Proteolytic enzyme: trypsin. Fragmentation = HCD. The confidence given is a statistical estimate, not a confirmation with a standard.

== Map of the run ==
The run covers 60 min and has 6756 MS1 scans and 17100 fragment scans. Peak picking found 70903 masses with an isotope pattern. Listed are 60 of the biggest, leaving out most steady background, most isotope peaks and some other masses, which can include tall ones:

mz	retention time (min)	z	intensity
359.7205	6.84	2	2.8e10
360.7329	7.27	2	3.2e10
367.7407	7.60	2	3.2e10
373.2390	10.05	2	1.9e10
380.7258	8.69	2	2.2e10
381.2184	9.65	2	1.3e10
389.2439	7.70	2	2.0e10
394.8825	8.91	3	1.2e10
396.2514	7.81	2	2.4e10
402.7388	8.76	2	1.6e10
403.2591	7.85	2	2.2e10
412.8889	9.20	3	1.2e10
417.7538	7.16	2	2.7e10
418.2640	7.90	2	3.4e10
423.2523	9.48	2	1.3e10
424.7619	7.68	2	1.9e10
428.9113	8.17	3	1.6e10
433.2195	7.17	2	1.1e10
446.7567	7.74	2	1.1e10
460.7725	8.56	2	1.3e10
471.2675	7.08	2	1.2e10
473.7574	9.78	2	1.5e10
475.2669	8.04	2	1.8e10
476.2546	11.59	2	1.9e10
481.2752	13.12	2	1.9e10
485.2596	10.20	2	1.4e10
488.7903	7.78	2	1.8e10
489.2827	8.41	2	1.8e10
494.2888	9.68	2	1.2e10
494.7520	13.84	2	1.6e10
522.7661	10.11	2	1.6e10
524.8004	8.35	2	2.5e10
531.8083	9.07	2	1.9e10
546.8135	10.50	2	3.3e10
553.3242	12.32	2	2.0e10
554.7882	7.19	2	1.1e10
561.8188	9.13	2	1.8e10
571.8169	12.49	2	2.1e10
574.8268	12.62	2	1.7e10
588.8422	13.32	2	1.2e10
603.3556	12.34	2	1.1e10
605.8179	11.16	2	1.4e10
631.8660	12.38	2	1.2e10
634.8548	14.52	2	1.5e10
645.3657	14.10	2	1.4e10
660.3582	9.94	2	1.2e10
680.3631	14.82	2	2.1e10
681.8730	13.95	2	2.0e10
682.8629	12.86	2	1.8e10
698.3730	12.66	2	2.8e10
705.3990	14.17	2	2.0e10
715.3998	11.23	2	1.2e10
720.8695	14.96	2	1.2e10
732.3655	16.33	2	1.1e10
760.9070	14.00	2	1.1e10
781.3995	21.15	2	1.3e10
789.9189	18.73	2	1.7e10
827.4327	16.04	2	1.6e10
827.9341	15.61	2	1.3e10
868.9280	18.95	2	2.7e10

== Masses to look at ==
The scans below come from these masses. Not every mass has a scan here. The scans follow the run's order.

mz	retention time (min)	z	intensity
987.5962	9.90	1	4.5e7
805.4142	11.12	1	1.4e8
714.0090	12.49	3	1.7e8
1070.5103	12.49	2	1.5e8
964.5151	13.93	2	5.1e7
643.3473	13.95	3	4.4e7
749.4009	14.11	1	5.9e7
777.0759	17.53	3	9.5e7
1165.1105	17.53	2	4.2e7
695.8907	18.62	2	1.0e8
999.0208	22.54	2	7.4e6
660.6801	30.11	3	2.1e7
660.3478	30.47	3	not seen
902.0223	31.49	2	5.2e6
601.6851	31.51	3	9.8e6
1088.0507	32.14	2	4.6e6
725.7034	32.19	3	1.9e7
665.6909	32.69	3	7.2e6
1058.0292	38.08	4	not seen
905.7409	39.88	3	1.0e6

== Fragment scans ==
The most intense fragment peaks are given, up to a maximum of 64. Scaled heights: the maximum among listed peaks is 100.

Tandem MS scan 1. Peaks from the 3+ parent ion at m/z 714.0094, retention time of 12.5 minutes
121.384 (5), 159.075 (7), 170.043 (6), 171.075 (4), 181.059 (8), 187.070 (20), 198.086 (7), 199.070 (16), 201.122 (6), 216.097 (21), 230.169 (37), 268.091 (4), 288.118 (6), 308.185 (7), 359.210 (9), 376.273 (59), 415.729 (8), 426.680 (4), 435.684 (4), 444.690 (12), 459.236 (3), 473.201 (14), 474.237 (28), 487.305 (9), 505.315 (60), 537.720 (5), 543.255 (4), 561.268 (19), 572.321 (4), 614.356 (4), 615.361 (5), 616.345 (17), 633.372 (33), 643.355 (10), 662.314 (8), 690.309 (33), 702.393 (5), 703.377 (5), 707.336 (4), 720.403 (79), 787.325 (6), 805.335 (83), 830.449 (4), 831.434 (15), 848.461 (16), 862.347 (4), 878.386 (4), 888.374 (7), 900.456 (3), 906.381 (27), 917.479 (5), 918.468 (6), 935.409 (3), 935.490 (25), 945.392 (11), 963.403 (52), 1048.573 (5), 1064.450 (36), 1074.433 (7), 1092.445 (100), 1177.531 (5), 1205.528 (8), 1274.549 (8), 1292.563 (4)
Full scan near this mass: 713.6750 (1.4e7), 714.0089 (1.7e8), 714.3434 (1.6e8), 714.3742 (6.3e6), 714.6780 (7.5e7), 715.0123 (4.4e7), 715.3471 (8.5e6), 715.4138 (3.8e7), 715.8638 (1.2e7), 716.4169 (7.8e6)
Annotated peaks: 376.273 -> y(1) +K[TMT6plex], 505.315 -> y(2) +E, 633.372 -> y(3) +Q, 720.403 -> y(4) +S, 848.461 -> y(5) +Q, 935.490 -> y(6) +S, 1048.573 -> y(7) +L, 359.210 -> b(1) +[TMT6plex]-E, 474.237 -> b(2) +D, 561.268 -> b(3) +S, 690.309 -> b(4) +E, 805.335 -> b(5) +D, 906.381 -> b(6) +T, 963.403 -> b(7) +G, 1092.445 -> b(8) +E, 1205.528 -> b(9) +L, 1292.563 -> b(10) +S, 487.305 -> y(2)-H2O, 615.361 -> y(3)-H2O, 616.345 -> y(3)-NH3, 308.185 -> y(3)-H2O++, 702.393 -> y(4)-H2O, 703.377 -> y(4)-NH3, 830.449 -> y(5)-H2O, 831.434 -> y(5)-NH3, 415.729 -> y(5)-H2O++, 917.479 -> y(6)-H2O, 918.468 -> y(6)-NH3, 543.255 -> b(3)-H2O, 787.325 -> b(5)-H2O, 888.374 -> b(6)-H2O, 945.392 -> b(7)-H2O, 1074.433 -> b(8)-H2O, 1274.549 -> b(10)-H2O, 662.314 -> a(4), 878.386 -> a(6), 935.409 -> a(7), 1064.450 -> a(8), 1177.531 -> a(9), 159.075 -> internal TG, 187.070 -> internal GE, 198.086 -> internal SQ-H2O, 201.122 -> internal LS, 216.097 -> internal SQ, 288.118 -> internal TGE, 230.169 -> tag ion
Peptide: [TMT6plex]-EDSEDTGELSQSQEK[TMT6plex] (confidence 99%)

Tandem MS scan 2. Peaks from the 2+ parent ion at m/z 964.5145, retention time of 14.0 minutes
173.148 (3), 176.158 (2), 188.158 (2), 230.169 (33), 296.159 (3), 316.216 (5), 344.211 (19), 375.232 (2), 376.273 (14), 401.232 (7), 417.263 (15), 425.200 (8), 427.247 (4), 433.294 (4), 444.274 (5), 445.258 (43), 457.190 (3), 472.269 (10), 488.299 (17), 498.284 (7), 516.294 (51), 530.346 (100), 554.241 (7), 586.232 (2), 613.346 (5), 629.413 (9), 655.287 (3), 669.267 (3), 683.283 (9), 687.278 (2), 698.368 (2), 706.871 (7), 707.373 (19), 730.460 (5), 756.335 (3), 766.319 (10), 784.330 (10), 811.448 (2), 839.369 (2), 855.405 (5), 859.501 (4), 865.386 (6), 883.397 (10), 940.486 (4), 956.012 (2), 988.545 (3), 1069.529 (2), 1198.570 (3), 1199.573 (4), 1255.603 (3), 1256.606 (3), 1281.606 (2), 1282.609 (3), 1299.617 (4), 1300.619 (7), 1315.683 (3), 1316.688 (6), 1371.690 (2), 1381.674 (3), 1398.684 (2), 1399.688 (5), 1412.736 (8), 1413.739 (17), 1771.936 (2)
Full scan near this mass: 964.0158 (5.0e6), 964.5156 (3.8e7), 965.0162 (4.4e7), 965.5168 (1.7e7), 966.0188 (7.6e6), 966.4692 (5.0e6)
Annotated peaks: 376.273 -> y(1) +K[TMT6plex], 433.294 -> y(2) +G, 530.346 -> y(3) +P, 629.413 -> y(4) +V, 730.460 -> y(5) +T, 859.501 -> y(6) +E, 988.545 -> y(7) +E, 1315.683 -> y(10) +PTE, 1412.736 -> y(11) +P, 706.871 -> y(11)++, 344.211 -> b(1) +[TMT6plex]-N, 445.258 -> b(2) +T, 516.294 -> b(3) +A, 613.346 -> b(4) +P, 811.448 -> b(6) +PT, 940.486 -> b(7) +E, 1069.529 -> b(8) +E, 1198.570 -> b(9) +E, 1299.617 -> b(10) +T, 1398.684 -> b(11) +V, 427.247 -> b(2)-H2O, 498.284 -> b(3)-H2O, 1281.606 -> b(10)-H2O, 316.216 -> a(1), 417.263 -> a(2), 488.299 -> a(3), 296.159 -> internal PPT, 425.200 -> internal PPTE, 457.190 -> internal PTEE, 554.241 -> internal PPTEE, 586.232 -> internal PTEEE, 683.283 -> internal PPTEEE, 687.278 -> internal PTEEET, 230.169 -> tag ion
Peptide: [TMT6plex]-NTAPPTEEETVPGK[TMT6plex] (confidence 99%)

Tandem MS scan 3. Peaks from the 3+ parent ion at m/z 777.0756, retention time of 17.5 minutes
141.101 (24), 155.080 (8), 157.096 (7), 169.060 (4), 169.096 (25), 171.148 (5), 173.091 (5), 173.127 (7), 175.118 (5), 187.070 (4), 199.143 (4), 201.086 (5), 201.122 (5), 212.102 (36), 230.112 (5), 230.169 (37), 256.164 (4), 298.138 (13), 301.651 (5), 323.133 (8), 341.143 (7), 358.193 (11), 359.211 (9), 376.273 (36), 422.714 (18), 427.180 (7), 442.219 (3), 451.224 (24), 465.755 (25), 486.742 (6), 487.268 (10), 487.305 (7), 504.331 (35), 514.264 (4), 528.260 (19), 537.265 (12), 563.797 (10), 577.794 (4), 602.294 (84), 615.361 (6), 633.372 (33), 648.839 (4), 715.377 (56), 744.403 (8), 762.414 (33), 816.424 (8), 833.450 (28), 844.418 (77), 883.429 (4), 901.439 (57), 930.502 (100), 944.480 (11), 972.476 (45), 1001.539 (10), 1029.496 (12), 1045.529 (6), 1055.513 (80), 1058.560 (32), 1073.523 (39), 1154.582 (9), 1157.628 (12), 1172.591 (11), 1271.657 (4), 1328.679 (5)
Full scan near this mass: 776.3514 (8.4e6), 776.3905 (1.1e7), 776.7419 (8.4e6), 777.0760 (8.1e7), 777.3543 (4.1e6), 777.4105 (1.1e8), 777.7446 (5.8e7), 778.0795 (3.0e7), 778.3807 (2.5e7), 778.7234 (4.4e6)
Annotated peaks: 376.273 -> y(1) +K[TMT6plex], 504.331 -> y(2) +Q, 633.372 -> y(3) +E, 762.414 -> y(4) +E, 833.450 -> y(5) +A, 930.502 -> y(6) +P, 465.755 -> y(6)++, 1001.539 -> y(7) +A, 1058.560 -> y(8) +G, 1157.628 -> y(9) +V, 359.211 -> b(1) +[TMT6plex]-E, 487.268 -> b(2) +Q, 602.294 -> b(3) +D, 715.377 -> b(4) +L, 844.418 -> b(5) +E, 901.439 -> b(6) +G, 972.476 -> b(7) +A, 1073.523 -> b(8) +T, 1172.591 -> b(9) +V, 1271.657 -> b(10) +V, 1328.679 -> b(11) +G, 487.305 -> y(2)-NH3, 615.361 -> y(3)-H2O, 744.403 -> y(4)-H2O, 816.424 -> y(5)-NH3, 883.429 -> b(6)-H2O, 1055.513 -> b(8)-H2O, 1154.582 -> b(9)-H2O, 944.480 -> a(7), 1045.529 -> a(8), 141.101 -> internal AP-CO, 155.080 -> internal AT-H2O, 157.096 -> internal VG, 169.060 -> internal EG-H2O, 169.096 -> internal AP, 171.148 -> internal VV-CO, 173.091 -> internal AT, 173.127 -> internal TV-CO, 187.070 -> internal EG, 199.143 -> internal VV, 201.086 -> internal AE, 201.122 -> internal TV, 212.102 -> internal GAT-H2O, 230.112 -> internal GAT, 256.164 -> internal VVG, 298.138 -> internal PAE, 427.180 -> internal PAEE, 230.169 -> tag ion
Peptide: [TMT6plex]-EQDLEGATVVGAPAEEQK[TMT6plex] (confidence 99%)

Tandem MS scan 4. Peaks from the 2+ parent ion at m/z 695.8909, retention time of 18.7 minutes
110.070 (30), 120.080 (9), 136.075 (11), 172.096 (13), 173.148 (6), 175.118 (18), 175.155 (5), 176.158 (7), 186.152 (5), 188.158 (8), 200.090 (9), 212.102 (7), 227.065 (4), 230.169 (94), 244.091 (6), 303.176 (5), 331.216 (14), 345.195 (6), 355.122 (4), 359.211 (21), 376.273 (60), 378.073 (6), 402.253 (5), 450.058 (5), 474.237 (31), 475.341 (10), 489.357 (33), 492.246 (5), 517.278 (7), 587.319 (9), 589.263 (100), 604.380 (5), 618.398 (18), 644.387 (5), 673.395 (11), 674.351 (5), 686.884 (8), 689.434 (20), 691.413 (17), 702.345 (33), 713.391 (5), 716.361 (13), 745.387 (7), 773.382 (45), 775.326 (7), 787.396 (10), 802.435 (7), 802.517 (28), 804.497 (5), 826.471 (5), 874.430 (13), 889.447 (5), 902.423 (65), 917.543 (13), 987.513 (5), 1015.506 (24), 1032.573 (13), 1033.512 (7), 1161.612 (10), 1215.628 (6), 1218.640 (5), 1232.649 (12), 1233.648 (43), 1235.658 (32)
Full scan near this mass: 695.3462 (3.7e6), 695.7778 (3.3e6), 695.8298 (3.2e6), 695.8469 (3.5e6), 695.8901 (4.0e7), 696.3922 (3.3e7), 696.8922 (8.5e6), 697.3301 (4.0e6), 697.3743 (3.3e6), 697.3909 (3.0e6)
Annotated peaks: 376.273 -> y(1) +K[TMT6plex], 489.357 -> y(2) +L, 618.398 -> y(3) +E, 689.434 -> y(4) +A, 802.517 -> y(5) +L, 917.543 -> y(6) +D, 1032.573 -> y(7) +D, 359.211 -> b(1) +[TMT6plex]-E, 474.237 -> b(2) +D, 589.263 -> b(3) +D, 702.345 -> b(4) +L, 773.382 -> b(5) +A, 902.423 -> b(6) +E, 1015.506 -> b(7) +L, 331.216 -> a(1), 674.351 -> a(4), 745.387 -> a(5), 874.430 -> a(6), 987.513 -> a(7), 686.884 -> prec-H2O++, 230.169 -> tag ion
Peptide: [TMT6plex]-EDDLAELK[TMT6plex] (confidence 99%)

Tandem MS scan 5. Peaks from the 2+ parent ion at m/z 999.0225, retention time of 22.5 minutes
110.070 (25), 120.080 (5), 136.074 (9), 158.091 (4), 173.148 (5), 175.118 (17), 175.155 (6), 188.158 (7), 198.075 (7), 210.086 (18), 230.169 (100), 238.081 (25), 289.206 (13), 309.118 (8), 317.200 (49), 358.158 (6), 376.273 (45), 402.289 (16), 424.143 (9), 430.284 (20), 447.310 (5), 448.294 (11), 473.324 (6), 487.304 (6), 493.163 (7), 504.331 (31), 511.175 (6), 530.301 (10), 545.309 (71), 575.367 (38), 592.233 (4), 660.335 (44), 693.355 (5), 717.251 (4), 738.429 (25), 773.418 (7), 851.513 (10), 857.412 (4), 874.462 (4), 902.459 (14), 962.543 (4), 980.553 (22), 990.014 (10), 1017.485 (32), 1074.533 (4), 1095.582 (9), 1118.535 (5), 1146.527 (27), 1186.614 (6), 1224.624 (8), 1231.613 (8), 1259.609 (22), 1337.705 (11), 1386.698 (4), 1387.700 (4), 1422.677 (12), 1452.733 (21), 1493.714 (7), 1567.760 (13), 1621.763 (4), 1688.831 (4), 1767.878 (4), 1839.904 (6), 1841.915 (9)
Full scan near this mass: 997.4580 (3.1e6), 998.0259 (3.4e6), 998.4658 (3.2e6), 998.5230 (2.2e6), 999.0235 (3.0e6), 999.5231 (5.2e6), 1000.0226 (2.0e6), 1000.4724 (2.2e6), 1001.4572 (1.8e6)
Annotated peaks: 376.273 -> y(1) +K[TMT6plex], 504.331 -> y(2) +Q, 575.367 -> y(3) +A, 738.429 -> y(4) +Y, 851.513 -> y(5) +L, 980.553 -> y(6) +E, 1095.582 -> y(7) +D, 1224.624 -> y(8) +E, 1337.705 -> y(9) +L, 1452.733 -> y(10) +D, 1567.760 -> y(11) +D, 317.200 -> b(1) +[TMT6plex]-S, 430.284 -> b(2) +I, 545.309 -> b(3) +D, 660.335 -> b(4) +D, 773.418 -> b(5) +L, 902.459 -> b(6) +E, 1017.485 -> b(7) +D, 1146.527 -> b(8) +E, 1259.609 -> b(9) +L, 1422.677 -> b(10) +Y, 1493.714 -> b(11) +A, 1621.763 -> b(12) +Q, 487.304 -> y(2)-NH3, 962.543 -> y(6)-H2O, 289.206 -> a(1), 402.289 -> a(2), 874.462 -> a(6), 1118.535 -> a(8), 1231.613 -> a(9), 990.014 -> prec-H2O++, 358.158 -> internal DLE, 136.074 -> imm. Y, 230.169 -> tag ion
Peptide: [TMT6plex]-SIDDLEDELYAQK[TMT6plex] (confidence 99%)

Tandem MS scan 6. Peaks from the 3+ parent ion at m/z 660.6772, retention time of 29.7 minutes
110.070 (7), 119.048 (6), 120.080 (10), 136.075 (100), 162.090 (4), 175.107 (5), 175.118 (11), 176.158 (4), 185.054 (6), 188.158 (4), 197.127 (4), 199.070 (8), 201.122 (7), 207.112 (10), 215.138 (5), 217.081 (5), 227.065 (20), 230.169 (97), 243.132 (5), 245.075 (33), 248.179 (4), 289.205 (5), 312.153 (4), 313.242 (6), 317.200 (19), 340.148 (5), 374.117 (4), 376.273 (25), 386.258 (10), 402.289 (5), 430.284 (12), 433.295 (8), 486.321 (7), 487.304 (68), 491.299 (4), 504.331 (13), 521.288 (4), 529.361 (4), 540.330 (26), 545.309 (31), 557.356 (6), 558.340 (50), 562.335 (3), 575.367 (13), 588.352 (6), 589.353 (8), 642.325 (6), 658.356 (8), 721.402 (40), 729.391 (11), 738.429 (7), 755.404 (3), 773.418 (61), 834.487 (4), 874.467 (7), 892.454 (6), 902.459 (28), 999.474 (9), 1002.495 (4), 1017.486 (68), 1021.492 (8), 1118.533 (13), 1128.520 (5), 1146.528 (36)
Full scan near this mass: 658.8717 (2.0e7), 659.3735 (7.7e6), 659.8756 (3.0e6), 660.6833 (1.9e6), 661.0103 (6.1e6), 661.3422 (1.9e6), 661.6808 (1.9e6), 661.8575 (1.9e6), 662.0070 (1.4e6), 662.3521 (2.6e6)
Annotated peaks: none made
Peptide: none found

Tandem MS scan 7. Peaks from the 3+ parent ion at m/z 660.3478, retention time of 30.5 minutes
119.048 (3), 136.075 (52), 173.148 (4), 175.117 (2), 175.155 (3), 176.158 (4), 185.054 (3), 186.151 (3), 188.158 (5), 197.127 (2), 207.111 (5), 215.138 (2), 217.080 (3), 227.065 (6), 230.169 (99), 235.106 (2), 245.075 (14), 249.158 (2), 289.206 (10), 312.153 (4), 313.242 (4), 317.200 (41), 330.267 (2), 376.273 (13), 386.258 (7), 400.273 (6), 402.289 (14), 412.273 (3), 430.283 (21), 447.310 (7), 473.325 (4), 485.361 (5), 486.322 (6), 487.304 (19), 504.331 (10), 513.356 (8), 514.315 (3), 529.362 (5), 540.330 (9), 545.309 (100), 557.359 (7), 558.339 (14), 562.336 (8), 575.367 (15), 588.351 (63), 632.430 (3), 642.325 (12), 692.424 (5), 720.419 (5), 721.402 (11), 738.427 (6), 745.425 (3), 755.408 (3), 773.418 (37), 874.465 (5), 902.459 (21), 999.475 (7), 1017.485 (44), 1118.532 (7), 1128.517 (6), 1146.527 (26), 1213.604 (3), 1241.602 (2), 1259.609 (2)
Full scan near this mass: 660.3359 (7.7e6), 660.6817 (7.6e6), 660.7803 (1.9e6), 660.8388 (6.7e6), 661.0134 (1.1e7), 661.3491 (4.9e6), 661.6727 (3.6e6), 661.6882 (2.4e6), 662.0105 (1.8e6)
Annotated peaks: none made
Peptide: unassigned

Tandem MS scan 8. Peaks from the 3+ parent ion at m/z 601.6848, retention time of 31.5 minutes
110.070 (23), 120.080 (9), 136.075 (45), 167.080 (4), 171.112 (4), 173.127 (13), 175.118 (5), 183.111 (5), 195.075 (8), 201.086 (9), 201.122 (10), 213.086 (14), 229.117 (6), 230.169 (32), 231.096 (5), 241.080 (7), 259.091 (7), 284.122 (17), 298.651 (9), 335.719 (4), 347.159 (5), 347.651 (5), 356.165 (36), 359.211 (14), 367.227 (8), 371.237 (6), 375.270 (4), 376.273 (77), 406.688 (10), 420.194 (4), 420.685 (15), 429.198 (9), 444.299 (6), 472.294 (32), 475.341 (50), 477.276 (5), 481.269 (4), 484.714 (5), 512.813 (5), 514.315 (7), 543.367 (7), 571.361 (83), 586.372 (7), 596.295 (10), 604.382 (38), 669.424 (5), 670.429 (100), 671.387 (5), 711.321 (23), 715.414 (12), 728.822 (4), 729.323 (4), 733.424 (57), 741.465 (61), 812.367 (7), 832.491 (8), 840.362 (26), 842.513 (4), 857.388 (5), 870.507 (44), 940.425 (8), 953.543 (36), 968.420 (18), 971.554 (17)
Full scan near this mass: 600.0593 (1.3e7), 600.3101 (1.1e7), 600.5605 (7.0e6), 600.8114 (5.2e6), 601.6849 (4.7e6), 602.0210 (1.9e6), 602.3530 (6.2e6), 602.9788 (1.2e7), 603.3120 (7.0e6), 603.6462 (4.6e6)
Annotated peaks: 376.273 -> y(1) +K[TMT6plex], 475.341 -> y(2) +V, 604.382 -> y(3) +E, 733.424 -> y(4) +E, 832.491 -> y(5) +V, 359.211 -> b(1) +[TMT6plex]-E, 472.294 -> b(2) +L, 571.361 -> b(3) +V, 670.429 -> b(4) +V, 741.465 -> b(5) +A, 870.507 -> b(6) +E, 971.554 -> b(7) +T, 586.372 -> y(3)-H2O, 715.414 -> y(4)-H2O, 953.543 -> b(7)-H2O, 444.299 -> a(2), 543.367 -> a(3), 842.513 -> a(6), 171.112 -> internal VA, 173.127 -> internal TV-CO, 183.111 -> internal TV-H2O, 201.086 -> internal AE, 201.122 -> internal TV, 213.086 -> internal ET-H2O, 229.117 -> internal VE, 231.096 -> internal ET, 241.080 -> internal EE-H2O, 259.091 -> internal EE, 230.169 -> tag ion
Peptide: [TMT6plex]-ELVVAETVEEVK[TMT6plex] (confidence 99%)

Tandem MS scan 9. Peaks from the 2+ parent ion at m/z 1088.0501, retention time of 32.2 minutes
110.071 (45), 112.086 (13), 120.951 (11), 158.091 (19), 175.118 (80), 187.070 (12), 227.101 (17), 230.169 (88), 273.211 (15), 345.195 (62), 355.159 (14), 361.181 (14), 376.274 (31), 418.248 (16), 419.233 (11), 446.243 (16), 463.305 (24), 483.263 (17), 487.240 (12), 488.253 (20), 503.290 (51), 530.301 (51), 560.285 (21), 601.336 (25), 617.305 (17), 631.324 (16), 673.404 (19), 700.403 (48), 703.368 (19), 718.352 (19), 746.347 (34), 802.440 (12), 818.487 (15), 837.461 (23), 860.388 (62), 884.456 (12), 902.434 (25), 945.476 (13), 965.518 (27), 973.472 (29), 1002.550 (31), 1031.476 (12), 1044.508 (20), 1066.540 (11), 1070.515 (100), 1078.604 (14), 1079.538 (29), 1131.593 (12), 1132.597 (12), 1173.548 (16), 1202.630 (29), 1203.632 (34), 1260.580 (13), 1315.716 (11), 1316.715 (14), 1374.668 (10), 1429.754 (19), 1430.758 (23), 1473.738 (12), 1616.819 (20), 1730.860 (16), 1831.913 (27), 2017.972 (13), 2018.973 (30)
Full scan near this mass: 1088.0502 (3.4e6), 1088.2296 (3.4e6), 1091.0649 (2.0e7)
Annotated peaks: 175.118 -> y(1) +R, 503.290 -> y(5), 703.368 -> y(7) +AE, 802.440 -> y(8) +V, 1002.550 -> y(10) +SL, 1131.593 -> y(11) +E, 1202.630 -> y(12) +A, 1315.716 -> y(13) +I, 1429.754 -> y(14) +N, 345.195 -> b(1) +[TMT6plex]-D, 446.243 -> b(2) +T, 560.285 -> b(3) +N, 617.305 -> b(4) +G, 746.347 -> b(5) +E, 860.388 -> b(6) +N, 973.472 -> b(7) +I, 1044.508 -> b(8) +A, 1173.548 -> b(9) +E, 1260.580 -> b(10) +S, 158.091 -> y(1)-NH3, 418.248 -> a(2), 718.352 -> a(5), 945.476 -> a(7), 1079.538 -> prec-NH3++, 112.086 -> imm. R-NH3, 230.169 -> tag ion, 1132.597 -> y(11) isotope, 1203.632 -> y(12) isotope, 1316.715 -> y(13) isotope, 1430.758 -> y(14) isotope
Peptide: [TMT6plex]-DTNGENIAESLVAEGLASR (confidence 99%)

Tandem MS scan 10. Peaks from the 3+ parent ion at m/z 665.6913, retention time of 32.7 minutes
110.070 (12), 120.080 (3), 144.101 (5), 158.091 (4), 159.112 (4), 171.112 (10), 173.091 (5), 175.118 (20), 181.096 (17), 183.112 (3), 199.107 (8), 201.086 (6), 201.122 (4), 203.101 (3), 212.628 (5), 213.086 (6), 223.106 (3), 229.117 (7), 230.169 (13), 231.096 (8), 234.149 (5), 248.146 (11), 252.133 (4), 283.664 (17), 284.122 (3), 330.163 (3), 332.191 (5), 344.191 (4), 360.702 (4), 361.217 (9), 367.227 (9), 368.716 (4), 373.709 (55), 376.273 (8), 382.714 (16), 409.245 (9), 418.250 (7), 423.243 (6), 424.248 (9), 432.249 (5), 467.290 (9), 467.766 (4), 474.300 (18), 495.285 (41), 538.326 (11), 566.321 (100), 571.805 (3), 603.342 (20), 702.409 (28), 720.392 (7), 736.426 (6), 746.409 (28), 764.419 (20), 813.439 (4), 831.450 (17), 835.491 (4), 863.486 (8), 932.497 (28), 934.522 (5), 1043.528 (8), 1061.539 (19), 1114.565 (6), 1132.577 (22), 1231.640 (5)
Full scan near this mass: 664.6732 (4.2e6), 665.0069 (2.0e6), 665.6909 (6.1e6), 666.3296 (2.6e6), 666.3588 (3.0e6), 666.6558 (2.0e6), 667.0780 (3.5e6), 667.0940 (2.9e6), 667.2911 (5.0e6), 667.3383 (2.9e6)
Annotated peaks: 175.118 -> y(1) +R, 361.217 -> y(3) +SV, 474.300 -> y(4) +L, 603.342 -> y(5) +E, 702.409 -> y(6) +V, 831.450 -> y(7) +E, 932.497 -> y(8) +T, 1061.539 -> y(9) +E, 1132.577 -> y(10) +A, 1231.640 -> y(11) +V, 367.227 -> b(1) +[TMT6plex]-H, 424.248 -> b(2) +G, 212.628 -> b(2)++, 495.285 -> b(3) +A, 248.146 -> b(3)++, 566.321 -> b(4) +A, 283.664 -> b(4)++, 332.191 -> b(5)++ +P, 764.419 -> b(6) +T, 382.714 -> b(6)++, 863.486 -> b(7) +V, 432.249 -> b(7)++, 934.522 -> b(8) +A, 467.766 -> b(8)++, 158.091 -> y(1)-NH3, 344.191 -> y(3)-NH3, 813.439 -> y(7)-H2O, 1043.528 -> y(9)-H2O, 1114.565 -> y(10)-H2O, 746.409 -> b(6)-H2O, 373.709 -> b(6)-H2O++, 423.243 -> b(7)-H2O++, 467.290 -> a(3), 538.326 -> a(4), 736.426 -> a(6), 835.491 -> a(7), 171.112 -> internal VA, 173.091 -> internal AE-CO, 181.096 -> internal PT-H2O, 183.112 -> internal TV-H2O, 199.107 -> internal PT, 201.086 -> internal AE, 201.122 -> internal TV, 203.101 -> internal ET-CO, 213.086 -> internal ET-H2O, 229.117 -> internal EV, 231.096 -> internal ET, 330.163 -> internal TEV, 110.070 -> imm. H, 230.169 -> tag ion
Peptide: [TMT6plex]-HGAAPTVAETEVELSVR (confidence 99%)

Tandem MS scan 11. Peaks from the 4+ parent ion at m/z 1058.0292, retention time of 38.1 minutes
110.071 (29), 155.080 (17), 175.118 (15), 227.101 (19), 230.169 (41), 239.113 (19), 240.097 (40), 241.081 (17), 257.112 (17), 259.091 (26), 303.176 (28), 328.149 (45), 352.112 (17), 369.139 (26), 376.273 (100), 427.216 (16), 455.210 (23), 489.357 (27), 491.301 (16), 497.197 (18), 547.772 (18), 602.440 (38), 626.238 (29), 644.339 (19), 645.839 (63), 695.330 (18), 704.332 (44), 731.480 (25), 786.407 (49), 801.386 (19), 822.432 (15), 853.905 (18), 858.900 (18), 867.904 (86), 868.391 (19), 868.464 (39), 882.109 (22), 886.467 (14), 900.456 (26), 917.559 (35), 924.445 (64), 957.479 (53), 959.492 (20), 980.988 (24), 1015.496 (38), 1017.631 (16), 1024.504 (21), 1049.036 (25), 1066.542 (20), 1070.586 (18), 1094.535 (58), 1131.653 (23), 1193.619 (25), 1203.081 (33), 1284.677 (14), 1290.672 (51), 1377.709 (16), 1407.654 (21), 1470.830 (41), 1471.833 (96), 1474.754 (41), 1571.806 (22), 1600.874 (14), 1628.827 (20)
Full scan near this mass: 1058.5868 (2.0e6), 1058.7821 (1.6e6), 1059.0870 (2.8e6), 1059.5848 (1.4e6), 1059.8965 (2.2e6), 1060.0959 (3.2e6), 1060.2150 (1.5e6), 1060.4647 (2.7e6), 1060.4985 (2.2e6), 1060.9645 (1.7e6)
Annotated peaks: 175.118 -> y(1) +R, 303.176 -> y(3) +AG, 868.464 -> y(8), 1193.619 -> y(11) +PLD, 1290.672 -> y(12) +P, 645.839 -> y(12)++, 1377.709 -> y(13) +S, 1474.754 -> y(14) +P, 1571.806 -> y(15) +P, 786.407 -> y(15)++, 1628.827 -> y(16) +G, 801.386 -> b(6), 900.456 -> b(7) +V, 957.479 -> b(8) +G, 1094.535 -> b(9) +H, 547.772 -> b(9)++, 1407.654 -> b(12) +PSE, 704.332 -> b(12)++, 867.904 -> b(15)++ +PTE, 924.445 -> b(16)++ +I, 980.988 -> b(17)++ +L, 1024.504 -> b(18)++ +S, 1203.081 -> b(21)++ +IED, 695.330 -> b(12)-H2O++, 858.900 -> b(15)-H2O++, 1015.496 -> b(18)-H2O++, 1066.542 -> a(9), 155.080 -> internal GP, 227.101 -> internal EP, 328.149 -> internal EPT, 455.210 -> internal IEDP, 110.071 -> imm. H, 230.169 -> tag ion
Peptide: [TMT6plex]-AENEAGVGHPSEPTEILSIEDPVGPPSPPLDLHVTDAGR (confidence 99%)

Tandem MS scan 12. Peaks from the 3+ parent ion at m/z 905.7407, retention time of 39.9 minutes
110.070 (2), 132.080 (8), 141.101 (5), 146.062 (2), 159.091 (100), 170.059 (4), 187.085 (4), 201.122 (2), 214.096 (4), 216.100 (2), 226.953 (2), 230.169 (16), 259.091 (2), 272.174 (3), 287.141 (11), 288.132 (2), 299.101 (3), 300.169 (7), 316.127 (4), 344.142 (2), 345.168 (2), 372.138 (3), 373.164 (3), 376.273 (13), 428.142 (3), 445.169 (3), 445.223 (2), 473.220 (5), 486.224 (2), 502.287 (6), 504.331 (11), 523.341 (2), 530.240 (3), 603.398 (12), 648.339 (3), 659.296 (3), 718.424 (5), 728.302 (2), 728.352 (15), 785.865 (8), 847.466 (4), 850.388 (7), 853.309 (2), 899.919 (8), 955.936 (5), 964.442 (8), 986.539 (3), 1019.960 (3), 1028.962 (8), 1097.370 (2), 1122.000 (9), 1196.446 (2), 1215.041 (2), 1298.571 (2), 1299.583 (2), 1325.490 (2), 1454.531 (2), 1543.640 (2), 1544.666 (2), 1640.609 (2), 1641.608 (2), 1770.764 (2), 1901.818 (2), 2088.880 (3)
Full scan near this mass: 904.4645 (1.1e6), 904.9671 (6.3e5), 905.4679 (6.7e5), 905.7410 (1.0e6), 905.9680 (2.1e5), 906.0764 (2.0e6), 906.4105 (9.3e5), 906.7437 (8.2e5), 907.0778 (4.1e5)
Annotated peaks: 376.273 -> y(1) +K[TMT6plex], 504.331 -> y(2) +Q, 603.398 -> y(3) +V, 718.424 -> y(4) +D, 847.466 -> y(5) +E, 502.287 -> y(6)++ +R, 648.339 -> y(8)++ +YE, 728.352 -> y(9)++ +C[Carbamidomethyl], 785.865 -> y(10)++ +D, 850.388 -> y(11)++ +E, 899.919 -> y(12)++ +V, 964.442 -> y(13)++ +E, 1028.962 -> y(14)++ +E, 1122.000 -> y(15)++ +W, 1215.041 -> y(16)++ +W, 287.141 -> b(2) +[Acetyl]-ML, 473.220 -> b(3) +W, 659.296 -> b(4) +W, 986.539 -> y(6)-NH3, 955.936 -> y(13)-NH3++, 1019.960 -> y(14)-H2O++, 146.062 -> a(1), 445.223 -> a(3), 259.091 -> internal EE, 272.174 -> internal LW-CO, 288.132 -> internal WE-CO, 300.169 -> internal LW, 316.127 -> internal WE, 344.142 -> internal VED, 345.168 -> internal WW-CO, 373.164 -> internal WW, 445.169 -> internal WEE, 159.091 -> imm. W, 230.169 -> tag ion
Peptide: [Acetyl]-MLWWEEVEDC[Carbamidomethyl]YEREDVQK[TMT6plex] (confidence 99%)

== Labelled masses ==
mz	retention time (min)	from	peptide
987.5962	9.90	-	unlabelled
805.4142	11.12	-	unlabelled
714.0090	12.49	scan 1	[TMT6plex]-EDSEDTGELSQSQEK[TMT6plex]
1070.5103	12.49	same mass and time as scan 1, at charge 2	[TMT6plex]-EDSEDTGELSQSQEK[TMT6plex]
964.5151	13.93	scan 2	[TMT6plex]-NTAPPTEEETVPGK[TMT6plex]
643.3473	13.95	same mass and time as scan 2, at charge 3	[TMT6plex]-NTAPPTEEETVPGK[TMT6plex]
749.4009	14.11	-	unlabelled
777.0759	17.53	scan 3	[TMT6plex]-EQDLEGATVVGAPAEEQK[TMT6plex]
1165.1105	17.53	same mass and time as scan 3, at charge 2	[TMT6plex]-EQDLEGATVVGAPAEEQK[TMT6plex]
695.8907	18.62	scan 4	[TMT6plex]-EDDLAELK[TMT6plex]
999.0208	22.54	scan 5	[TMT6plex]-SIDDLEDELYAQK[TMT6plex]
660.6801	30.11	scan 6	unlabelled
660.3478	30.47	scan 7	unlabelled
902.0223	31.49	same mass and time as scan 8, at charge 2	[TMT6plex]-ELVVAETVEEVK[TMT6plex]
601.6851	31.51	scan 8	[TMT6plex]-ELVVAETVEEVK[TMT6plex]
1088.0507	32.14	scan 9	[TMT6plex]-DTNGENIAESLVAEGLASR
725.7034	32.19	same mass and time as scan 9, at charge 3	[TMT6plex]-DTNGENIAESLVAEGLASR
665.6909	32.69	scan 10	[TMT6plex]-HGAAPTVAETEVELSVR
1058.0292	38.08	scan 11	[TMT6plex]-AENEAGVGHPSEPTEILSIEDPVGPPSPPLDLHVTDAGR
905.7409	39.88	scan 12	[Acetyl]-MLWWEEVEDC[Carbamidomethyl]YEREDVQK[TMT6plex]